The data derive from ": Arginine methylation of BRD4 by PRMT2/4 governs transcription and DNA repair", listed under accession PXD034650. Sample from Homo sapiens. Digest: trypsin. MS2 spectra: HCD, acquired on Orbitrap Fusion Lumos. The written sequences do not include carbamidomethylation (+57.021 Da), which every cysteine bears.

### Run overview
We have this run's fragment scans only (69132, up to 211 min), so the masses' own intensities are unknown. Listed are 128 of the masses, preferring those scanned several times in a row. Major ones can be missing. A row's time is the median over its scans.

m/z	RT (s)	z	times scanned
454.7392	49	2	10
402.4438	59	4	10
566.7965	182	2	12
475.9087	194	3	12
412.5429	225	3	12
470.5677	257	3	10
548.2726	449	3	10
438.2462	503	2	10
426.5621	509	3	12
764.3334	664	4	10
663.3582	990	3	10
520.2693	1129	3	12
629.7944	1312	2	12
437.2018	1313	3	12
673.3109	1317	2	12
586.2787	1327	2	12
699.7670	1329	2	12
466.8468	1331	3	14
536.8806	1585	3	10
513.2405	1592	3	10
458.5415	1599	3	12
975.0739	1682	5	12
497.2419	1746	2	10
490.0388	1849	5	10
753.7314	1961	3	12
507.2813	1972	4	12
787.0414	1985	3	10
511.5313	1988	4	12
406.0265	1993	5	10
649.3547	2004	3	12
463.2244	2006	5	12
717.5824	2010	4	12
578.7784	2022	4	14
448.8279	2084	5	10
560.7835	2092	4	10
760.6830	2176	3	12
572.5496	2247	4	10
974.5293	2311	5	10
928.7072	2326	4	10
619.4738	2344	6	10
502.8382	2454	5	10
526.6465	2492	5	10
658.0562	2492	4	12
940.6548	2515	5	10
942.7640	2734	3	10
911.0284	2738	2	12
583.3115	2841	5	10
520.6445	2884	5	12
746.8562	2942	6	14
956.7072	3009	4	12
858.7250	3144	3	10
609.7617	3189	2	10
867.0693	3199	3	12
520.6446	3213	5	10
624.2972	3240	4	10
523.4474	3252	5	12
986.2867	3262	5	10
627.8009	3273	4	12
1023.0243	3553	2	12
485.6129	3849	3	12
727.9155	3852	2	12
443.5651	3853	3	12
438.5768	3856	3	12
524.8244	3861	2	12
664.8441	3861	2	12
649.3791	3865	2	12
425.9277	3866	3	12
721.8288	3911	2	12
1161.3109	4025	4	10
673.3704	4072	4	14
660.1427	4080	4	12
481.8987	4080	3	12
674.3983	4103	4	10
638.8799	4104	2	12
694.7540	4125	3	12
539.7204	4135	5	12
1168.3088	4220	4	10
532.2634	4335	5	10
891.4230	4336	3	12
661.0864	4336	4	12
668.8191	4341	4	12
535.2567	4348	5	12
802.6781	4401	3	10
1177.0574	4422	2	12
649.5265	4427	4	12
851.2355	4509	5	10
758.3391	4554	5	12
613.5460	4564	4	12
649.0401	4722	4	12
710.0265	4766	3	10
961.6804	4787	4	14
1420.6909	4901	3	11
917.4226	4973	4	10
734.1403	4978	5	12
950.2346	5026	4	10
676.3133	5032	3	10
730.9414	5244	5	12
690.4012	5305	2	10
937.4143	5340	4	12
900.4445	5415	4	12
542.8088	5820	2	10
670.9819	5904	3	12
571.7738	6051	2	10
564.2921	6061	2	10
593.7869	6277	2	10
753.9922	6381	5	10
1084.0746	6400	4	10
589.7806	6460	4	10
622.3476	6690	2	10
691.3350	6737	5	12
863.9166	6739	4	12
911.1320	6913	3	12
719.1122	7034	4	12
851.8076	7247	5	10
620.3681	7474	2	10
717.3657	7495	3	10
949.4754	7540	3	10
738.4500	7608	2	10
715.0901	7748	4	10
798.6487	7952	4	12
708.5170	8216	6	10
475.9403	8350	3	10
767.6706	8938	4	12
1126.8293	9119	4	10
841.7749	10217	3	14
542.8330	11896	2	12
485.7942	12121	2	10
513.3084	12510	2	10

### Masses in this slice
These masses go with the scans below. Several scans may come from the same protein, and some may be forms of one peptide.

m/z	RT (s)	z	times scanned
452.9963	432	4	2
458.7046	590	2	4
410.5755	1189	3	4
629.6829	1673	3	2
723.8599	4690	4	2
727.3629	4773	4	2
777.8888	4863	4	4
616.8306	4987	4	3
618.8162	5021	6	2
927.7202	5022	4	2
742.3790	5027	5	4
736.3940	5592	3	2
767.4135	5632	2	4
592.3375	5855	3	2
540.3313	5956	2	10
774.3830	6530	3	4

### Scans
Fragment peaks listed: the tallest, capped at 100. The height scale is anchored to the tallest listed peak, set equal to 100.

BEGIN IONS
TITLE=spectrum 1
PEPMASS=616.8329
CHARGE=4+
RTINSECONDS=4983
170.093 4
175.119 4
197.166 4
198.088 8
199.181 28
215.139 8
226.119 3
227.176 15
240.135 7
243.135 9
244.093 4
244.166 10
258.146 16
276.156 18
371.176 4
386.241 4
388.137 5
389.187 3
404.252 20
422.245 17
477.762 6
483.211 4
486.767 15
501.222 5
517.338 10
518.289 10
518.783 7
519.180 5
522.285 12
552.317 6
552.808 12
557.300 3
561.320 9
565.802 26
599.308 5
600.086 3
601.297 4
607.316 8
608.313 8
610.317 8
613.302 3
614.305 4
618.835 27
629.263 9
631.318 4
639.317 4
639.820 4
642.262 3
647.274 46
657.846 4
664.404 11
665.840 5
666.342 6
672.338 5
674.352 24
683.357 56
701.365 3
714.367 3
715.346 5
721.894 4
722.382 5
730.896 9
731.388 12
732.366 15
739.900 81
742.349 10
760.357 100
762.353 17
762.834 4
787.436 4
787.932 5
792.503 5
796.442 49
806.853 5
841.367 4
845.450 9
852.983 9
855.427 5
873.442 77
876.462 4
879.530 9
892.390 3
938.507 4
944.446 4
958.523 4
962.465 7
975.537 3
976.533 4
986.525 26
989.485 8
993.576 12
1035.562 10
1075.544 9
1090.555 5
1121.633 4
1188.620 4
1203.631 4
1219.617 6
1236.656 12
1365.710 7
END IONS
Putative IDs:
* KMEEEILLLEDQNSKFIKEK (prob. 99%)
Protein: Myosin-10 (MYH10, P35580)
Explained peaks:
276.156 y2
404.252 y3
517.338 y4
664.404 y5
792.503 y6
879.530 y7
993.576 y8
1121.633 y9
561.320 y9++
1236.656 y10
618.835 y10++
1365.710 y11
683.357 y11++
739.900 y12++
796.442 y13++
852.983 y14++
389.187 b3
647.274 b5
760.357 b6
873.442 b7
986.525 b8
672.338 b11++
258.146 y2-H2O
386.241 y3-H2O
552.317 y9-H2O++
552.808 y9-NH3++
610.317 y10-NH3++
674.352 y11-H2O++
730.896 y12-H2O++
731.388 y12-NH3++
787.436 y13-H2O++
787.932 y13-NH3++
371.176 b3-H2O
629.263 b5-H2O
742.349 b6-H2O
855.427 b7-H2O
732.366 a6
845.450 a7
199.181 internal IL-CO
215.139 internal EI-CO
227.176 internal IL
243.135 internal EI
244.093 internal DQ
388.137 internal EEE
501.222 internal EEEI
519.180 internal MEEE

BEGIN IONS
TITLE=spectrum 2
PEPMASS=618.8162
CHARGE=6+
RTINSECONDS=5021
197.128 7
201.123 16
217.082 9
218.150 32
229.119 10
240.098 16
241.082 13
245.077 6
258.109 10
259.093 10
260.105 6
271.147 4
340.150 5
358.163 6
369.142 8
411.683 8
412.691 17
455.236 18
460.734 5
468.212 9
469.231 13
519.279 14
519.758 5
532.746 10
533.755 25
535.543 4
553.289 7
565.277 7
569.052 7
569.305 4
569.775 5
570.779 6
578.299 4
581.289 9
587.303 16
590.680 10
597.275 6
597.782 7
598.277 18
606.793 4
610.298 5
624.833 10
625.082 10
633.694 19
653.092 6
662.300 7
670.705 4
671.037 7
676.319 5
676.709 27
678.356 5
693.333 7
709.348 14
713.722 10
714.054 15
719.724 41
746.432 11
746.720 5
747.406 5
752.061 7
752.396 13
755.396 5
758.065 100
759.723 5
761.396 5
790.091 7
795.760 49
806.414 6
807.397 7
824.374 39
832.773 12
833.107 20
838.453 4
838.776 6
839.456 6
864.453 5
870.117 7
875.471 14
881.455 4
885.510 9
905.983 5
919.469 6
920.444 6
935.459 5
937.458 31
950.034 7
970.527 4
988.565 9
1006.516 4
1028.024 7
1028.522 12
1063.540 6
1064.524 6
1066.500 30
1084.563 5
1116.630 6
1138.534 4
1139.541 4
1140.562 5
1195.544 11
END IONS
Putative IDs:
* MQAHIQDLEEQLDEEEGARQKLQLEKVTAEAK (prob. 99%)
Protein: Myosin-10 (MYH10, P35580)
Explained peaks:
218.150 y2
519.279 y5
988.565 y9
1116.630 y10
885.510 y16++
590.680 y16+++
950.034 y17++
633.694 y17+++
676.709 y18+++
719.724 y19+++
758.065 y20+++
795.760 y21+++
838.453 y22+++
881.455 y23+++
260.105 b2
581.289 b5
709.348 b6
824.374 b7
412.691 b7++
937.458 b8
469.231 b8++
1066.500 b9
533.755 b9++
1195.544 b10
598.277 b10++
662.300 b11++
201.123 y2-NH3
553.289 a5
217.082 internal DE-CO
229.119 internal DL
240.098 internal EQ-H2O
241.082 internal EE-H2O
245.077 internal DE
258.109 internal EQ
259.093 internal EE
340.150 internal DLE-H2O
358.163 internal DLE

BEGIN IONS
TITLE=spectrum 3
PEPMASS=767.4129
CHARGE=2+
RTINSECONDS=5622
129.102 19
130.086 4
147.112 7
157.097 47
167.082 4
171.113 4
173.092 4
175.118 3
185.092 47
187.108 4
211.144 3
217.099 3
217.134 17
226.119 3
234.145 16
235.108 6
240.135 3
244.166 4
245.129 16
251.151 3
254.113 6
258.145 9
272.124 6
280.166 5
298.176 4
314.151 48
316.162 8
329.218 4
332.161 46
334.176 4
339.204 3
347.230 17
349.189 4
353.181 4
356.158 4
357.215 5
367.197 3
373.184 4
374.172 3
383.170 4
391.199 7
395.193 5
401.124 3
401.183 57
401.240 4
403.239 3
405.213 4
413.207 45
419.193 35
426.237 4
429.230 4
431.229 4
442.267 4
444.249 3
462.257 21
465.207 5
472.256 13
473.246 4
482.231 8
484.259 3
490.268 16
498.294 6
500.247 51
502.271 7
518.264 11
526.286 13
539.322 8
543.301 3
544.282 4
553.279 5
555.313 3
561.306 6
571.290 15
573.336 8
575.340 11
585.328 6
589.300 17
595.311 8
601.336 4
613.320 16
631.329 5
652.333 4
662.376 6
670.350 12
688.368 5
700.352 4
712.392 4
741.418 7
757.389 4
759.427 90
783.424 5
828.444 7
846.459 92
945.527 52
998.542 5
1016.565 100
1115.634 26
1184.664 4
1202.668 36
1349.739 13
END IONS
Putative IDs:
* SPFSVAVSPSLDLSK (prob. 99%)
Protein: Filamin-A (FLNA, P21333)
Explained peaks:
147.112 y1
234.145 y2
347.230 y3
462.257 y4
575.340 y5
662.376 y6
759.427 y7
846.459 y8
945.527 y9
1016.565 y10
1115.634 y11
1202.668 y12
1349.739 y13
185.092 b2
332.161 b3
419.193 b4
518.264 b5
589.300 b6
688.368 b7
129.102 y1-H2O
130.086 y1-NH3
329.218 y3-H2O
444.249 y4-H2O
741.418 y7-H2O
828.444 y8-H2O
1184.664 y12-H2O
167.082 b2-H2O
314.151 b3-H2O
401.183 b4-H2O
500.247 b5-H2O
571.290 b6-H2O
757.389 b8-H2O
157.097 a2
391.199 a4
490.268 a5
561.306 a6
171.113 internal VA
187.108 internal SV
217.099 internal FS-H2O
217.134 internal PF-CO
235.108 internal FS
240.135 internal SVA-H2O
245.129 internal PF
254.113 internal SPS-H2O
258.145 internal SVA
272.124 internal SPS
280.166 internal PSL-H2O
298.176 internal PSL
334.176 internal FSV
357.215 internal SVAV
405.213 internal FSVA
413.207 internal PSLD
431.229 internal PFSV
502.271 internal PFSVA
526.286 internal PSLDL
601.336 internal PFSVAV
613.320 internal PSLDLS

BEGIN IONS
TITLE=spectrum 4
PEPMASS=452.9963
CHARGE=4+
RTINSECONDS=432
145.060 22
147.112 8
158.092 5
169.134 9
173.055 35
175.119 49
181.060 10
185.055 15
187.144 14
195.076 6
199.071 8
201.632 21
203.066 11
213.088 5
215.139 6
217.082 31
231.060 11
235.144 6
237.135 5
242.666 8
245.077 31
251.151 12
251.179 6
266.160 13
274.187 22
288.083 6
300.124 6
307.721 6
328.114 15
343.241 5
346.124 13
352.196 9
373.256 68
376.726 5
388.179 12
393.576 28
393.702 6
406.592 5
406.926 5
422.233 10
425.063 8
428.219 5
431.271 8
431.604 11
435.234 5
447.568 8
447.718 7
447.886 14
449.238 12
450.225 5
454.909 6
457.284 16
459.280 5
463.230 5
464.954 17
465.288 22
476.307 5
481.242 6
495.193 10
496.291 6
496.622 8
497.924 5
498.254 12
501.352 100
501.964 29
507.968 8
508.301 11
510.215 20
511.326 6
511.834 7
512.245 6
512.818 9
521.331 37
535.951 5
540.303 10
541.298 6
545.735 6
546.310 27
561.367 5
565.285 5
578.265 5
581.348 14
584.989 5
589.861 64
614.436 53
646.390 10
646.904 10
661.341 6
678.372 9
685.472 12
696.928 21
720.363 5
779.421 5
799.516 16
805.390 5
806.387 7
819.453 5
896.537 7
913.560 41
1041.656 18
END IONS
Putative IDs:
* GDDETLHKNNALKVVR (prob. 99%)
Protein: Myosin-10 (MYH10, P35580)
Explained peaks:
175.119 y1
274.187 y2
373.256 y3
501.352 y4
251.179 y4++
614.436 y5
307.721 y5++
685.472 y6
343.241 y6++
799.516 y7
913.560 y8
457.284 y8++
1041.656 y9
521.331 y9++
589.861 y10++
393.576 y10+++
431.271 y11+++
696.928 y12++
464.954 y12+++
507.968 y13+++
546.310 y14+++
173.055 b2
288.083 b3
158.092 y1-NH3
242.666 y4-NH3++
896.537 y8-NH3
512.818 y9-NH3++
581.348 y10-NH3++
145.060 a2
187.144 internal TL-CO
203.066 internal DD-CO
215.139 internal TL
217.082 internal DE-CO
231.060 internal DD
245.077 internal DE
251.151 internal LH
266.160 internal HK
328.114 internal DET-H2O
346.124 internal DET
352.196 internal TLH
481.242 internal ETLH
431.604 y11+++ 13C
465.288 y12+++ 13C
508.301 y13+++ 13C

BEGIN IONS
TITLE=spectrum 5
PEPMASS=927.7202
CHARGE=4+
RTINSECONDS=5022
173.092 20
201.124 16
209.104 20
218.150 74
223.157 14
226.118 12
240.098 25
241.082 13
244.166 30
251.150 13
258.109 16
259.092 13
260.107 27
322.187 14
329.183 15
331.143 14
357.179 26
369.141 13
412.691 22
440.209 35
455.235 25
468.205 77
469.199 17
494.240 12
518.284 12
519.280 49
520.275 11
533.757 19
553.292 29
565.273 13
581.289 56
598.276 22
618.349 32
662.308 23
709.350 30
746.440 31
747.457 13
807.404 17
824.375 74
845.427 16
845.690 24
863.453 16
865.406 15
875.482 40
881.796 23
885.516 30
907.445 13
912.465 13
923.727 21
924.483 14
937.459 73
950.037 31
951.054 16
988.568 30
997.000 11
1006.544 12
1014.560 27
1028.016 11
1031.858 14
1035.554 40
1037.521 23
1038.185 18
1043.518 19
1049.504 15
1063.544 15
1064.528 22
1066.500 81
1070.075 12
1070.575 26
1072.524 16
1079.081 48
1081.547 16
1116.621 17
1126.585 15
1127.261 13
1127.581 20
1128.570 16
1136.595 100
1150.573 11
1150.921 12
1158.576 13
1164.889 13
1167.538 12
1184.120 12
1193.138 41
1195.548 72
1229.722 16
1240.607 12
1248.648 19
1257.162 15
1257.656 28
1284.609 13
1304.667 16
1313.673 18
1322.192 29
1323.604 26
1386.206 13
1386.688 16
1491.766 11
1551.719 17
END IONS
The same neutral mass as scan 2, at another charge and at about the same time. The peaks in common include that scan's b10++, b11++, y2, y5, y9, y10, y16++ and y17++.
Putative IDs:
* MQAHIQDLEEQLDEEEGARQKLQLEKVTAEAK (prob. 99%)
Protein: Myosin-10 (MYH10, P35580)
Explained peaks:
218.150 y2
519.280 y5
618.349 y6
746.440 y7
875.482 y8
988.568 y9
1116.621 y10
1229.722 y11
885.516 y16++
950.037 y17++
1014.560 y18++
1079.081 y19++
1136.595 y20++
1193.138 y21++
1257.162 y22++
1386.206 y24++
924.483 y24+++
1126.585 y29+++
260.107 b2
331.143 b3
468.205 b4
581.289 b5
709.350 b6
824.375 b7
412.691 b7++
937.459 b8
1066.500 b9
533.757 b9++
1195.548 b10
598.276 b10++
1323.604 b11
662.308 b11++
1551.719 b13
907.445 b23+++
201.124 y2-NH3
329.183 y3-H2O
1070.075 y19-H2O++
1070.575 y19-NH3++
1127.581 y20-H2O++
1184.120 y21-H2O++
1248.648 y22-NH3++
1491.766 y26-NH3++
1167.538 b20-NH3++
440.209 a4
553.292 a5
173.092 internal TA
209.104 internal AH
223.157 internal HI-CO
240.098 internal EQ-H2O
241.082 internal EE-H2O
251.150 internal HI
258.109 internal EQ
259.092 internal EE
322.187 internal AHI
357.179 internal IQD
494.240 internal HIQD
1257.656 y22++ 13C

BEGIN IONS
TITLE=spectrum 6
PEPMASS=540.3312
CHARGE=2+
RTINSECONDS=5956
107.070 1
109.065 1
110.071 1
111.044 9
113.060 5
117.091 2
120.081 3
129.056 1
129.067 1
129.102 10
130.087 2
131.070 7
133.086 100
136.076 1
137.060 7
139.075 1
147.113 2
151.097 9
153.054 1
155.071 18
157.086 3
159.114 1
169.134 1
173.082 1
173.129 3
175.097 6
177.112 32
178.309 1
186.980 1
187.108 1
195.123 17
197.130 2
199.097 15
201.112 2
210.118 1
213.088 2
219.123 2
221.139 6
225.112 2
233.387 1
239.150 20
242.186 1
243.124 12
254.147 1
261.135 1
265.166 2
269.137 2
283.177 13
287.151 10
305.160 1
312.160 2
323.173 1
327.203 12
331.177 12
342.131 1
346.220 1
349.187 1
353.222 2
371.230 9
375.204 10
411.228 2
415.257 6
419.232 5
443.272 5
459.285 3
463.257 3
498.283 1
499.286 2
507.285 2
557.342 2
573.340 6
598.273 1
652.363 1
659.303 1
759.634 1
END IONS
Putative IDs: none found

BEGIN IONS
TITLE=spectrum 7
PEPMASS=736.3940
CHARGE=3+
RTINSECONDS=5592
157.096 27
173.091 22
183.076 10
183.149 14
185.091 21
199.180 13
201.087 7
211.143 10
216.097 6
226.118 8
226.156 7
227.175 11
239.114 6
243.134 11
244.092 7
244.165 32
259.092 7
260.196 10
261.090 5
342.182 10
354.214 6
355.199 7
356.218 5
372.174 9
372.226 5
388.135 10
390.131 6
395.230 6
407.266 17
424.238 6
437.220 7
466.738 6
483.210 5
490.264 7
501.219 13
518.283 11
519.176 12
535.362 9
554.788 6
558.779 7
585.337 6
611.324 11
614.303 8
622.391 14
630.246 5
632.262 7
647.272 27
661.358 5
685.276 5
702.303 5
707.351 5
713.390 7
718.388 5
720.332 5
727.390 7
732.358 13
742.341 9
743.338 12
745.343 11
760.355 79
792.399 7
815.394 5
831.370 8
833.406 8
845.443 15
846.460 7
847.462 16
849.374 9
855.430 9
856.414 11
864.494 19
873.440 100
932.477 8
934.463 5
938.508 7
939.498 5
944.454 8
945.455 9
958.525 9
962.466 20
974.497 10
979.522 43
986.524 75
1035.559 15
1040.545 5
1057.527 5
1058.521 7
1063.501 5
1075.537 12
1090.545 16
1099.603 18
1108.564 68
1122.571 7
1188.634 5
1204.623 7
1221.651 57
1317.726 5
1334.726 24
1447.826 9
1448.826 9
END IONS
Compared with scan 1, this peptide measures about 257.14 Da lighter. The peaks in common include that scan's b5, b6, b7 and b8. Shifted by that mass: scan 1's y4 to 260.196 (y2 here), y5 to 407.266 (y3 here), y6 to 535.362 (y4 here), y7 to 622.391 (y5 here), y9 to 864.494 (y7 here).
Putative IDs:
* KMEEEILLLEDQNSKFIK (prob. 99%)
Protein: Myosin-10 (MYH10, P35580)
Explained peaks:
260.196 y2
407.266 y3
535.362 y4
622.391 y5
864.494 y7
979.522 y8
490.264 y8++
1108.564 y9
554.788 y9++
1221.651 y10
611.324 y10++
1334.726 y11
1447.826 y12
647.272 b5
760.355 b6
873.440 b7
437.220 b7++
986.524 b8
1099.603 b9
974.497 b16++
847.462 y7-NH3
424.238 y7-NH3++
1090.545 y9-H2O
1204.623 y10-NH3
630.246 b5-NH3
742.341 b6-H2O
743.338 b6-NH3
855.430 b7-H2O
856.414 b7-NH3
732.358 a6
845.443 a7
958.525 a8
199.180 internal IL-CO
216.097 internal DQ-CO
227.175 internal IL
243.134 internal EI
244.092 internal DQ
259.092 internal EE
261.090 internal ME
356.218 internal EIL
372.174 internal EEI
388.135 internal EEE
390.131 internal MEE
501.219 internal EEEI
519.176 internal MEEE
1448.826 y12 13C

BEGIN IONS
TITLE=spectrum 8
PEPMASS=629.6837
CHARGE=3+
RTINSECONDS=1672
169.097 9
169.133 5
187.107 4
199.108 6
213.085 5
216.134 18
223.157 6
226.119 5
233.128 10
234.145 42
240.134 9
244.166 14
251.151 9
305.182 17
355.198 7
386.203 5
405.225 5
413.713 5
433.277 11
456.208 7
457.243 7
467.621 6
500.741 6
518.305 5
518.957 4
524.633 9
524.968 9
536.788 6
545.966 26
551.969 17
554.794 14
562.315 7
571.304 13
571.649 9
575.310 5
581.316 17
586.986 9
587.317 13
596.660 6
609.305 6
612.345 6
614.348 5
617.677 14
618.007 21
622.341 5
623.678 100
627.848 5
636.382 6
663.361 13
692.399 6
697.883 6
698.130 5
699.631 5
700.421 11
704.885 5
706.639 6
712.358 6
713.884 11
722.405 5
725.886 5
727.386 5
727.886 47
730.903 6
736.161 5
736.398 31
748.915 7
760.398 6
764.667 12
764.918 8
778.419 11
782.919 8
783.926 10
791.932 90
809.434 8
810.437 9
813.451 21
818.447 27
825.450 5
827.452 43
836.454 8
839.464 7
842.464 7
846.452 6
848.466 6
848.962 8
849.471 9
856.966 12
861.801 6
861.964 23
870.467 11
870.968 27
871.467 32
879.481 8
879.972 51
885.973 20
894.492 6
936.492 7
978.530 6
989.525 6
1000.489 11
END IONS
Putative IDs:
* VSEGDRLRVELAEKASK (prob. 99%)
Protein: Myosin-10 (MYH10, P35580)
Explained peaks:
234.145 y2
305.182 y3
433.277 y4
562.315 y5
700.421 y12++
524.633 y14+++
894.492 y16++
596.660 y16+++
187.107 b2
457.243 b8++
571.304 b10++
627.848 b11++
663.361 b12++
727.886 b13++
791.932 b14++
827.452 b15++
870.968 b16++
216.134 y2-H2O
842.464 y15-NH3++
885.973 y16-NH3++
169.097 b2-H2O
782.919 b14-H2O++
818.447 b15-H2O++
861.964 b16-H2O++
623.678 precursor-H2O+++
524.968 y14+++ 13C
871.467 b16++ 13C

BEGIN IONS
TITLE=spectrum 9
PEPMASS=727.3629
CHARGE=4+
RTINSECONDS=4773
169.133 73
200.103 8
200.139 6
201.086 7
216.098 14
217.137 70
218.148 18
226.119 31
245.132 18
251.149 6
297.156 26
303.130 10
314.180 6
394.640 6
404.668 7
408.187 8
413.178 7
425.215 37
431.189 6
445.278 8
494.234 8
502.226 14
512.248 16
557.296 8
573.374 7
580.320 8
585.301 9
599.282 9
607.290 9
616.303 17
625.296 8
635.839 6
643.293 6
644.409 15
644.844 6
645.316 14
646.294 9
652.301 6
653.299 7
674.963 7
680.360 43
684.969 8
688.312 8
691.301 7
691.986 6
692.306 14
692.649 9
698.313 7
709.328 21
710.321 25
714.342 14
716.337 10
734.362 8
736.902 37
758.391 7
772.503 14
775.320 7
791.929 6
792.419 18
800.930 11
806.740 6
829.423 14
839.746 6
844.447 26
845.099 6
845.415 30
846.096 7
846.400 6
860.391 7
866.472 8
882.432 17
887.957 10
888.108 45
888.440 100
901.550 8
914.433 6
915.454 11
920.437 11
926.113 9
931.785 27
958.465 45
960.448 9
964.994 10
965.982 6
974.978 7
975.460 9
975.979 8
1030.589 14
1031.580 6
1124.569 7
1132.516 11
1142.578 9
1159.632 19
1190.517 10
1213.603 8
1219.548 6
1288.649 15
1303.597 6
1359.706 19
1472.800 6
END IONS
Putative IDs:
* LMEDR(me)IAECSSQLAEEEEKAKNLAK (prob. 60%)
* LMEDRIAE(me)CSSQLAEEEEKAKNLAK (prob. 40%)
Protein: Myosin-10 (MYH10, P35580)
Explained peaks, taking the likeliest candidate:
218.148 y2
445.278 y4
573.374 y5
644.409 y6
772.503 y7
901.550 y8
1030.589 y9
1159.632 y10
580.320 y10++
644.844 y11++
1359.706 y12
680.360 y12++
1472.800 y13
736.902 y13++
800.930 y14++
844.447 y15++
887.957 y16++
1124.569 y20++
806.740 y21+++
845.099 y22+++
888.108 y23+++
931.785 y24+++
245.132 b2
1132.516 b9
1219.548 b10
200.139 y2-H2O
635.839 y11-H2O++
791.929 y14-H2O++
792.419 y14-NH3++
217.137 a2
303.130 internal SSQ
314.180 internal AKN
888.440 y23+++ 13C

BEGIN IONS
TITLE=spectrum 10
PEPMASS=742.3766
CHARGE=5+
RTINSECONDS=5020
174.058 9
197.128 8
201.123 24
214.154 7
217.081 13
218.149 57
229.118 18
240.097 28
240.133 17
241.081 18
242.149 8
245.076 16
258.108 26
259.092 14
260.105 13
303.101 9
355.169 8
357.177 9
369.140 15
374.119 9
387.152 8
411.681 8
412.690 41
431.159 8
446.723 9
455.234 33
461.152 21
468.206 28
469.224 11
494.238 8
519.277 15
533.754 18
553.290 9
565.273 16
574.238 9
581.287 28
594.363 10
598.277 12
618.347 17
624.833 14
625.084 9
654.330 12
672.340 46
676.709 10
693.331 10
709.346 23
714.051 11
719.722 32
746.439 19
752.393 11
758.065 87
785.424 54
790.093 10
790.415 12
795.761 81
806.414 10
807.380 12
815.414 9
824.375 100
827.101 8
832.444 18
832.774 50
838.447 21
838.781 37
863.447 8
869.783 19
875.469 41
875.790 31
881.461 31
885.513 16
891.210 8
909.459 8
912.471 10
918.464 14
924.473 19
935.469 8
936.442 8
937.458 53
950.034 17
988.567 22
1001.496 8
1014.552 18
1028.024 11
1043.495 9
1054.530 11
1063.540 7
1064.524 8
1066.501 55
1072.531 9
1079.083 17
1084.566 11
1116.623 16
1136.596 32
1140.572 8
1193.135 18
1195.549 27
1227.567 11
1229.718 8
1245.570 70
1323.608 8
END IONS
The same neutral mass as scan 5, in a different charge state and at about the same time. Shared peaks include that scan's y11, y16++, y17++, y18++, y19++, y20++, y21++ and y24+++.
Putative IDs:
* MQAHIQDLEEQLDEEEGARQKLQLEKVTAEAK (prob. 99%)
Protein: Myosin-10 (MYH10, P35580)
Explained peaks:
218.149 y2
519.277 y5
618.347 y6
746.439 y7
988.567 y9
1116.623 y10
1229.718 y11
885.513 y16++
950.034 y17++
1014.552 y18++
676.709 y18+++
1079.083 y19++
719.722 y19+++
1136.596 y20++
758.065 y20+++
1193.135 y21++
795.761 y21+++
838.447 y22+++
881.461 y23+++
924.473 y24+++
260.105 b2
468.206 b4
581.287 b5
709.346 b6
824.375 b7
412.690 b7++
937.458 b8
1066.501 b9
533.754 b9++
1195.549 b10
598.277 b10++
1323.608 b11
201.123 y2-NH3
553.290 a5
909.459 a8
214.154 internal IQ-CO
217.081 internal DE-CO
229.118 internal DL
240.097 internal EQ-H2O
241.081 internal EE-H2O
242.149 internal IQ
245.076 internal DE
258.108 internal EQ
259.092 internal EE
357.177 internal IQD
369.140 internal EEQ-H2O
374.119 internal DEE
387.152 internal EEQ
494.238 internal HIQD
838.781 y22+++ 13C

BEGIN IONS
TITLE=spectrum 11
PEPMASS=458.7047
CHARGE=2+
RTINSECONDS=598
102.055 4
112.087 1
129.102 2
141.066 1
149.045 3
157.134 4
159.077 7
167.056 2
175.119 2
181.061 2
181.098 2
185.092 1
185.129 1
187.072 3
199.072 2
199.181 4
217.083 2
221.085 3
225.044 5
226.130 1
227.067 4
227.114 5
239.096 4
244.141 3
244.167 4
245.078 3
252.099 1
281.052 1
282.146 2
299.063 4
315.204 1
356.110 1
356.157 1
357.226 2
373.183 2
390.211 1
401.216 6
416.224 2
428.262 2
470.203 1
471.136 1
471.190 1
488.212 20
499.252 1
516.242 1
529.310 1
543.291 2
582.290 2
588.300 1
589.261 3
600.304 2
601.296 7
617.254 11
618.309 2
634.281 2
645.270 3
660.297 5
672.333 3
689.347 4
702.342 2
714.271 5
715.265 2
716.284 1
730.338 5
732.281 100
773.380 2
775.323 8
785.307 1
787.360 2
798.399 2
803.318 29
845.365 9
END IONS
Putative IDs: no reliable match

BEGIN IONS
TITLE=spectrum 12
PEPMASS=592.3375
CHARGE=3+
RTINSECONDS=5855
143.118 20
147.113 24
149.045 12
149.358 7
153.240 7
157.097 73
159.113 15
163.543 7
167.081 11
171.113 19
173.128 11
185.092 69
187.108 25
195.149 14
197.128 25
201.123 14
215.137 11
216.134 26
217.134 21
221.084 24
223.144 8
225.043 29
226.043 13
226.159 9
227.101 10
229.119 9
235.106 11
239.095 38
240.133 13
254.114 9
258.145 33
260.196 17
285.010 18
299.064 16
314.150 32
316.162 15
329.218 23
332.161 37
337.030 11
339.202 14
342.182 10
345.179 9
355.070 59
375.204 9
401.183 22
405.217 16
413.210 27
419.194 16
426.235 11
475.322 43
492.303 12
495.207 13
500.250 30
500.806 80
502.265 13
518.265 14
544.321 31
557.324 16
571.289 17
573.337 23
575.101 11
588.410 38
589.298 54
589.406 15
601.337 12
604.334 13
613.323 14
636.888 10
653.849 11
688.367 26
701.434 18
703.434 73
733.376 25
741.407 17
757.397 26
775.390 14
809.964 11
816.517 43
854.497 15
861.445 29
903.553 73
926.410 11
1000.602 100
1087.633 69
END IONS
Compared with scan 3, this peptide measures about 241.18 Da heavier. Recurring here: scan 3's b2, b3, b4, b5, b6, b7 and y1. Moved by the same mass: scan 3's y2 to 475.322 (y4 here), y3 to 588.410 (y5 here), y4 to 703.434 (y6 here), y5 to 816.517 (y7 here), y6 to 903.553 (y8 here).
Putative IDs:
* SPFSVAVSPSLDLSKIK (prob. 85%)
* PSFSVAVSPSLDLSKIK (prob. 10%)
Protein: Filamin-A (FLNA, P21333)
Explained peaks, taking the likeliest candidate:
147.113 y1
260.196 y2
475.322 y4
588.410 y5
703.434 y6
816.517 y7
903.553 y8
1000.602 y9
500.806 y9++
1087.633 y10
544.321 y10++
185.092 b2
332.161 b3
419.194 b4
518.265 b5
589.298 b6
688.367 b7
775.390 b8
167.081 b2-H2O
314.150 b3-H2O
401.183 b4-H2O
500.250 b5-H2O
571.289 b6-H2O
757.397 b8-H2O
157.097 a2
143.118 internal VA-CO
159.113 internal SV-CO
171.113 internal VA
173.128 internal SL-CO
187.108 internal SV
201.123 internal SL
216.134 internal SK
229.119 internal LD
235.106 internal FS
240.133 internal SVA-H2O
258.145 internal SVA
329.218 internal LSK
502.265 internal PFSVA
601.337 internal PFSVAV
613.323 internal PSLDLS

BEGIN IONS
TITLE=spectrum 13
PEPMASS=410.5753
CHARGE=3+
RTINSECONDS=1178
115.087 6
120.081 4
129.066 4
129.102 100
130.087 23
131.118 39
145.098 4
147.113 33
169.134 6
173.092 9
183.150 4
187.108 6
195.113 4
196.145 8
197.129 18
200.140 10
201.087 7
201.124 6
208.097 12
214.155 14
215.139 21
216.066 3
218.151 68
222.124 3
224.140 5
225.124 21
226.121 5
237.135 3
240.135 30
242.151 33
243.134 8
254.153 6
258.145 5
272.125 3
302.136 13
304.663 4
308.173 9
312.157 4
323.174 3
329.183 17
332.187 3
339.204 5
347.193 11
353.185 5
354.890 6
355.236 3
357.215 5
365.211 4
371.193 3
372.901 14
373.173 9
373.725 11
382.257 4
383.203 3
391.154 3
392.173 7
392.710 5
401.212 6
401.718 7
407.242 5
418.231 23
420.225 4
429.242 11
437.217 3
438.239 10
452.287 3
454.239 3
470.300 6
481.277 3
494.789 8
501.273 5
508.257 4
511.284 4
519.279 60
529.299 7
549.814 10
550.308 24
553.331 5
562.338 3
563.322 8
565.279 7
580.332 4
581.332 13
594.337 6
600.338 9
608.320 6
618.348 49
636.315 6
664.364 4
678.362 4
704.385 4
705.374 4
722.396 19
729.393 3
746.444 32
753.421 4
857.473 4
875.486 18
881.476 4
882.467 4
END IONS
Against scan 10, this peptide measures about 2478.14 Da lighter. The peaks in common include that scan's y2, y5, y6 and y7.
Putative IDs:
* LQLEKVTAEAK (prob. 99%)
Protein: Myosin-10 (MYH10, P35580) (or a close relative)
Explained peaks:
147.113 y1
218.151 y2
347.193 y3
418.231 y4
519.279 y5
618.348 y6
746.444 y7
373.725 y7++
875.486 y8
494.789 y9++
242.151 b2
355.236 b3
129.102 y1-H2O
130.087 y1-NH3
200.140 y2-H2O
201.124 y2-NH3
329.183 y3-H2O
501.273 y5-H2O
600.338 y6-H2O
365.211 y7-NH3++
857.473 y8-H2O
429.242 y8-H2O++
549.814 y10-H2O++
550.308 y10-NH3++
224.140 b2-H2O
225.124 b2-NH3
214.155 a2
145.098 internal TA-CO
173.092 internal TA
201.087 internal AE
215.139 internal LE-CO
240.135 internal EK-H2O
243.134 internal LE
258.145 internal EK
272.125 internal AEA
302.136 internal TAE
339.204 internal EKV-H2O
353.185 internal QLE-H2O
357.215 internal EKV
371.193 internal QLE
373.173 internal TAEA
470.300 internal LEKV

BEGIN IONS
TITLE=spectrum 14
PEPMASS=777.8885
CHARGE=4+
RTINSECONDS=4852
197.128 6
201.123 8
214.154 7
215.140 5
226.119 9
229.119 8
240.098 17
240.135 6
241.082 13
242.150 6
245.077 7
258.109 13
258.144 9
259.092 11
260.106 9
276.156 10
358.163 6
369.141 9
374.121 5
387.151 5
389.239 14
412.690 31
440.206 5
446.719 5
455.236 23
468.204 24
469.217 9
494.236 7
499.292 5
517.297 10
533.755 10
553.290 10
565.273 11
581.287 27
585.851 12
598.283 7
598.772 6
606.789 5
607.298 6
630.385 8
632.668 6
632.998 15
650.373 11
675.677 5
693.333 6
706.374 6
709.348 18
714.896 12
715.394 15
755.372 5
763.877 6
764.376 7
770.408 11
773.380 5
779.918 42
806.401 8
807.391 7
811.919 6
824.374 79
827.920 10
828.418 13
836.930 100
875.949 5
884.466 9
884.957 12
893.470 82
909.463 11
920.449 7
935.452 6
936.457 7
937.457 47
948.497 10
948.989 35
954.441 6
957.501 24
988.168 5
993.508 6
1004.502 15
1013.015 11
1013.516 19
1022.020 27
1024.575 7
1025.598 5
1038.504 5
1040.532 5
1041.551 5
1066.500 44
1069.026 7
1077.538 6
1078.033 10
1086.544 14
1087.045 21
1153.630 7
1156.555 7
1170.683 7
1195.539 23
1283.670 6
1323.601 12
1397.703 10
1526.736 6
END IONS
Against scan 10, the neutral mass is about 599.32 Da lighter. The peaks in common include that scan's b6, b7, b7++, b8, b9, b9++, b10 and b11. Moved by the same mass, divided by the ion's charge: scan 10's y9 to 389.239 (y3 here), y10 to 517.297 (y4 here), y11 to 630.385 (y5 here), y16++ to 585.851 (y10++ here), y17++ to 650.373 (y11++ here).
Putative IDs:
* MQAHIQDLEEQLDEEEGARQKLQLEK (prob. 99%)
Protein: Myosin-10 (MYH10, P35580)
Explained peaks:
276.156 y2
389.239 y3
517.297 y4
630.385 y5
585.851 y10++
650.373 y11++
714.896 y12++
836.930 y14++
893.470 y15++
957.501 y16++
1022.020 y17++
1086.544 y18++
260.106 b2
468.204 b4
581.287 b5
709.348 b6
824.374 b7
412.690 b7++
937.457 b8
1066.500 b9
533.755 b9++
1195.539 b10
1323.601 b11
258.144 y2-H2O
499.292 y4-H2O
706.374 y12-NH3++
770.408 y13-H2O++
827.920 y14-H2O++
828.418 y14-NH3++
884.466 y15-H2O++
884.957 y15-NH3++
948.497 y16-H2O++
948.989 y16-NH3++
1013.015 y17-H2O++
1013.516 y17-NH3++
1077.538 y18-H2O++
1078.033 y18-NH3++
440.206 a4
553.290 a5
909.463 a8
1038.504 a9
773.380 precursor-H2O++++
201.123 internal DL-CO
214.154 internal IQ-CO
229.119 internal DL
240.098 internal EQ-H2O
241.082 internal EE-H2O
242.150 internal IQ
245.077 internal DE
258.109 internal EQ
259.092 internal EE
358.163 internal DLE
369.141 internal EEQ-H2O
374.121 internal DEE
387.151 internal EEQ
494.236 internal HIQD
715.394 y12++ 13C
1087.045 y18++ 13C

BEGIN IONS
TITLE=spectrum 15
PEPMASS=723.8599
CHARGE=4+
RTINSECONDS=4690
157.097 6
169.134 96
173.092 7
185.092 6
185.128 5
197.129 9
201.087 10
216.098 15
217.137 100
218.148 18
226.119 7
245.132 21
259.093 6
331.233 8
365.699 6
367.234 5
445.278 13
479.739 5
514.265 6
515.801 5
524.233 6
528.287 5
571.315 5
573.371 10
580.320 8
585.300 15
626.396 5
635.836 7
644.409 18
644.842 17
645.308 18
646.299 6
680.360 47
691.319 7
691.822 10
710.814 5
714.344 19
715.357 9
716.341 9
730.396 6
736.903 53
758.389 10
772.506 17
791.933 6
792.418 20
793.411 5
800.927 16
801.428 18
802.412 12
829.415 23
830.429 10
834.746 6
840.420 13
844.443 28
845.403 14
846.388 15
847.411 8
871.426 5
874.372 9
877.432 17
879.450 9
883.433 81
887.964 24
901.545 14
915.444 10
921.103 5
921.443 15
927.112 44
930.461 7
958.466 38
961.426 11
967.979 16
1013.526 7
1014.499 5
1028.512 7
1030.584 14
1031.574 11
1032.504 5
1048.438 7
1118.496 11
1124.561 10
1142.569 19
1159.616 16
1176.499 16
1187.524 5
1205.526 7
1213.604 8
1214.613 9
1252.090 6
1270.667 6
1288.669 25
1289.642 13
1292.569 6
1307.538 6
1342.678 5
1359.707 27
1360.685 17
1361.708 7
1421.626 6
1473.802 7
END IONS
Putative IDs:
* LMEDRIAECSSQLAEEEEKAKNLAK (prob. 99%)
Protein: Myosin-10 (MYH10, P35580)
Explained peaks:
218.148 y2
331.233 y3
445.278 y4
573.371 y5
644.409 y6
772.506 y7
901.545 y8
1030.584 y9
515.801 y9++
1159.616 y10
580.320 y10++
1288.669 y11
644.842 y11++
1359.707 y12
680.360 y12++
736.903 y13++
800.927 y14++
844.443 y15++
887.964 y16++
967.979 y17++
1032.504 y18++
1124.561 y20++
840.420 y22+++
883.433 y23+++
927.112 y24+++
245.132 b2
645.308 b5
758.389 b6
829.415 b7
958.466 b8
479.739 b8++
1118.496 b9
1205.526 b10
1292.569 b11
710.814 b12++
571.315 y10-H2O++
1270.667 y11-H2O
635.836 y11-H2O++
1342.678 y12-NH3
791.933 y14-H2O++
792.418 y14-NH3++
879.450 y16-NH3++
1187.524 b10-H2O
217.137 a2
730.396 a6
801.428 a7
173.092 internal AE-CO
185.128 internal IA
201.087 internal AE
216.098 internal SQ
259.093 internal EE
514.265 internal EDRI

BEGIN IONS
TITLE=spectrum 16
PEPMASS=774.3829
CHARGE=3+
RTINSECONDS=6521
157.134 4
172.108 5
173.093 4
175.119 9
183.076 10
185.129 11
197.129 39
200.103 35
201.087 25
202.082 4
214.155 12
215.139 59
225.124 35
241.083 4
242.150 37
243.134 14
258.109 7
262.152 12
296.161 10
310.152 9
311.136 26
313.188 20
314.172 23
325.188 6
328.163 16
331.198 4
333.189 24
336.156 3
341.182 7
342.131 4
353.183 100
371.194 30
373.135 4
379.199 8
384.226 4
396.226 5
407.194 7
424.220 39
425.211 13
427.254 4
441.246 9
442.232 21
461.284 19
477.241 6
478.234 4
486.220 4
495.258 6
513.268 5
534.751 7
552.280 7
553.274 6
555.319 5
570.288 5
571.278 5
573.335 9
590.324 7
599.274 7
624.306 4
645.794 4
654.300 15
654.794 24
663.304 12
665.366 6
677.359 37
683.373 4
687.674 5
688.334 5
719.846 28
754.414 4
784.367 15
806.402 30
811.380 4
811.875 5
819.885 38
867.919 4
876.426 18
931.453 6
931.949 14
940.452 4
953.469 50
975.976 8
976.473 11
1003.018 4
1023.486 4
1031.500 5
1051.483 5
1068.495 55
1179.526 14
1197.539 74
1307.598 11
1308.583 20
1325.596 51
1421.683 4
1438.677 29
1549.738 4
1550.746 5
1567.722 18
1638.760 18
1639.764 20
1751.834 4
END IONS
Putative IDs:
* ELQAQIAELQEDFESEKASR (prob. 99%)
Protein: Myosin-10 (MYH10, P35580)
Explained peaks:
175.119 y1
262.152 y2
333.189 y3
461.284 y4
590.324 y5
677.359 y6
806.402 y7
953.469 y8
477.241 y8++
1068.495 y9
534.751 y9++
1197.539 y10
599.274 y10++
1325.596 y11
663.304 y11++
1438.677 y12
719.846 y12++
1567.722 y13
784.367 y13++
1638.760 y14
819.885 y14++
1751.834 y15
876.426 y15++
940.452 y16++
975.976 y17++
243.134 b2
371.194 b3
442.232 b4
570.288 b5
683.373 b6
754.414 b7
1179.526 y10-H2O
1307.598 y11-H2O
1308.583 y11-NH3
654.300 y11-H2O++
654.794 y11-NH3++
811.380 y14-NH3++
867.919 y15-NH3++
931.453 y16-H2O++
931.949 y16-NH3++
1031.500 y18-NH3++
225.124 b2-H2O
353.183 b3-H2O
424.220 b4-H2O
552.280 b5-H2O
665.366 b6-H2O
215.139 a2
157.134 internal IA-CO
172.108 internal QA-CO
173.093 internal AE-CO
183.076 internal AE-H2O
185.129 internal IA
200.103 internal QA
201.087 internal AE
214.155 internal LQ-CO
242.150 internal LQ
258.109 internal QE
296.161 internal IAE-H2O
313.188 internal LQA
314.172 internal IAE
328.163 internal QAQ
373.135 internal QED
384.226 internal AQIA
427.254 internal IAEL
441.246 internal LQAQ
486.220 internal LQED
811.875 y14-NH3++ 13C
976.473 y17++ 13C
1639.764 y14 13C

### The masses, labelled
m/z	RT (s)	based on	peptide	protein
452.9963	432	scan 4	GDDETLHKNNALKVVR	MYH10
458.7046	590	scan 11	unknown	-
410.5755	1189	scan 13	LQLEKVTAEAK	MYH10 (or a close relative)
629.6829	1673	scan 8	VSEGDRLRVELAEKASK	MYH10
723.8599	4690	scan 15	LMEDRIAECSSQLAEEEEKAKNLAK	MYH10
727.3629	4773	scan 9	LMEDR(me)IAECSSQLAEEEEKAKNLAK (site uncertain)	MYH10
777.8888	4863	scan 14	MQAHIQDLEEQLDEEEGARQKLQLEK	MYH10
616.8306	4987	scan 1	KMEEEILLLEDQNSKFIKEK	MYH10
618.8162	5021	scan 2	MQAHIQDLEEQLDEEEGARQKLQLEKVTAEAK	MYH10
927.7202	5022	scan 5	MQAHIQDLEEQLDEEEGARQKLQLEKVTAEAK	MYH10
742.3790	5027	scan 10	MQAHIQDLEEQLDEEEGARQKLQLEKVTAEAK	MYH10
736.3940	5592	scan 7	KMEEEILLLEDQNSKFIK	MYH10
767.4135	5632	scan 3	SPFSVAVSPSLDLSK	FLNA
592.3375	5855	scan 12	SPFSVAVSPSLDLSKIK	FLNA
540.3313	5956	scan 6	unknown	-
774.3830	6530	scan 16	ELQAQIAELQEDFESEKASR	MYH10

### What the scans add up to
- Scans 1, 2, 4, 5, 7, 8, 9, 10, 13, 14, 15 and 16: 9 peptides of Myosin-10 (MYH10, P35580). These scans cover residues 948-979, 982-1001, 1003-1027, 1099-1134 and 1268-1284 of its 1976 residues. 1 of the peptides could also come from a close relative.
- Scans 3 and 12: 2 peptides of Filamin-A (FLNA, P21333). These scans cover residues 959-975 of its 2647 residues.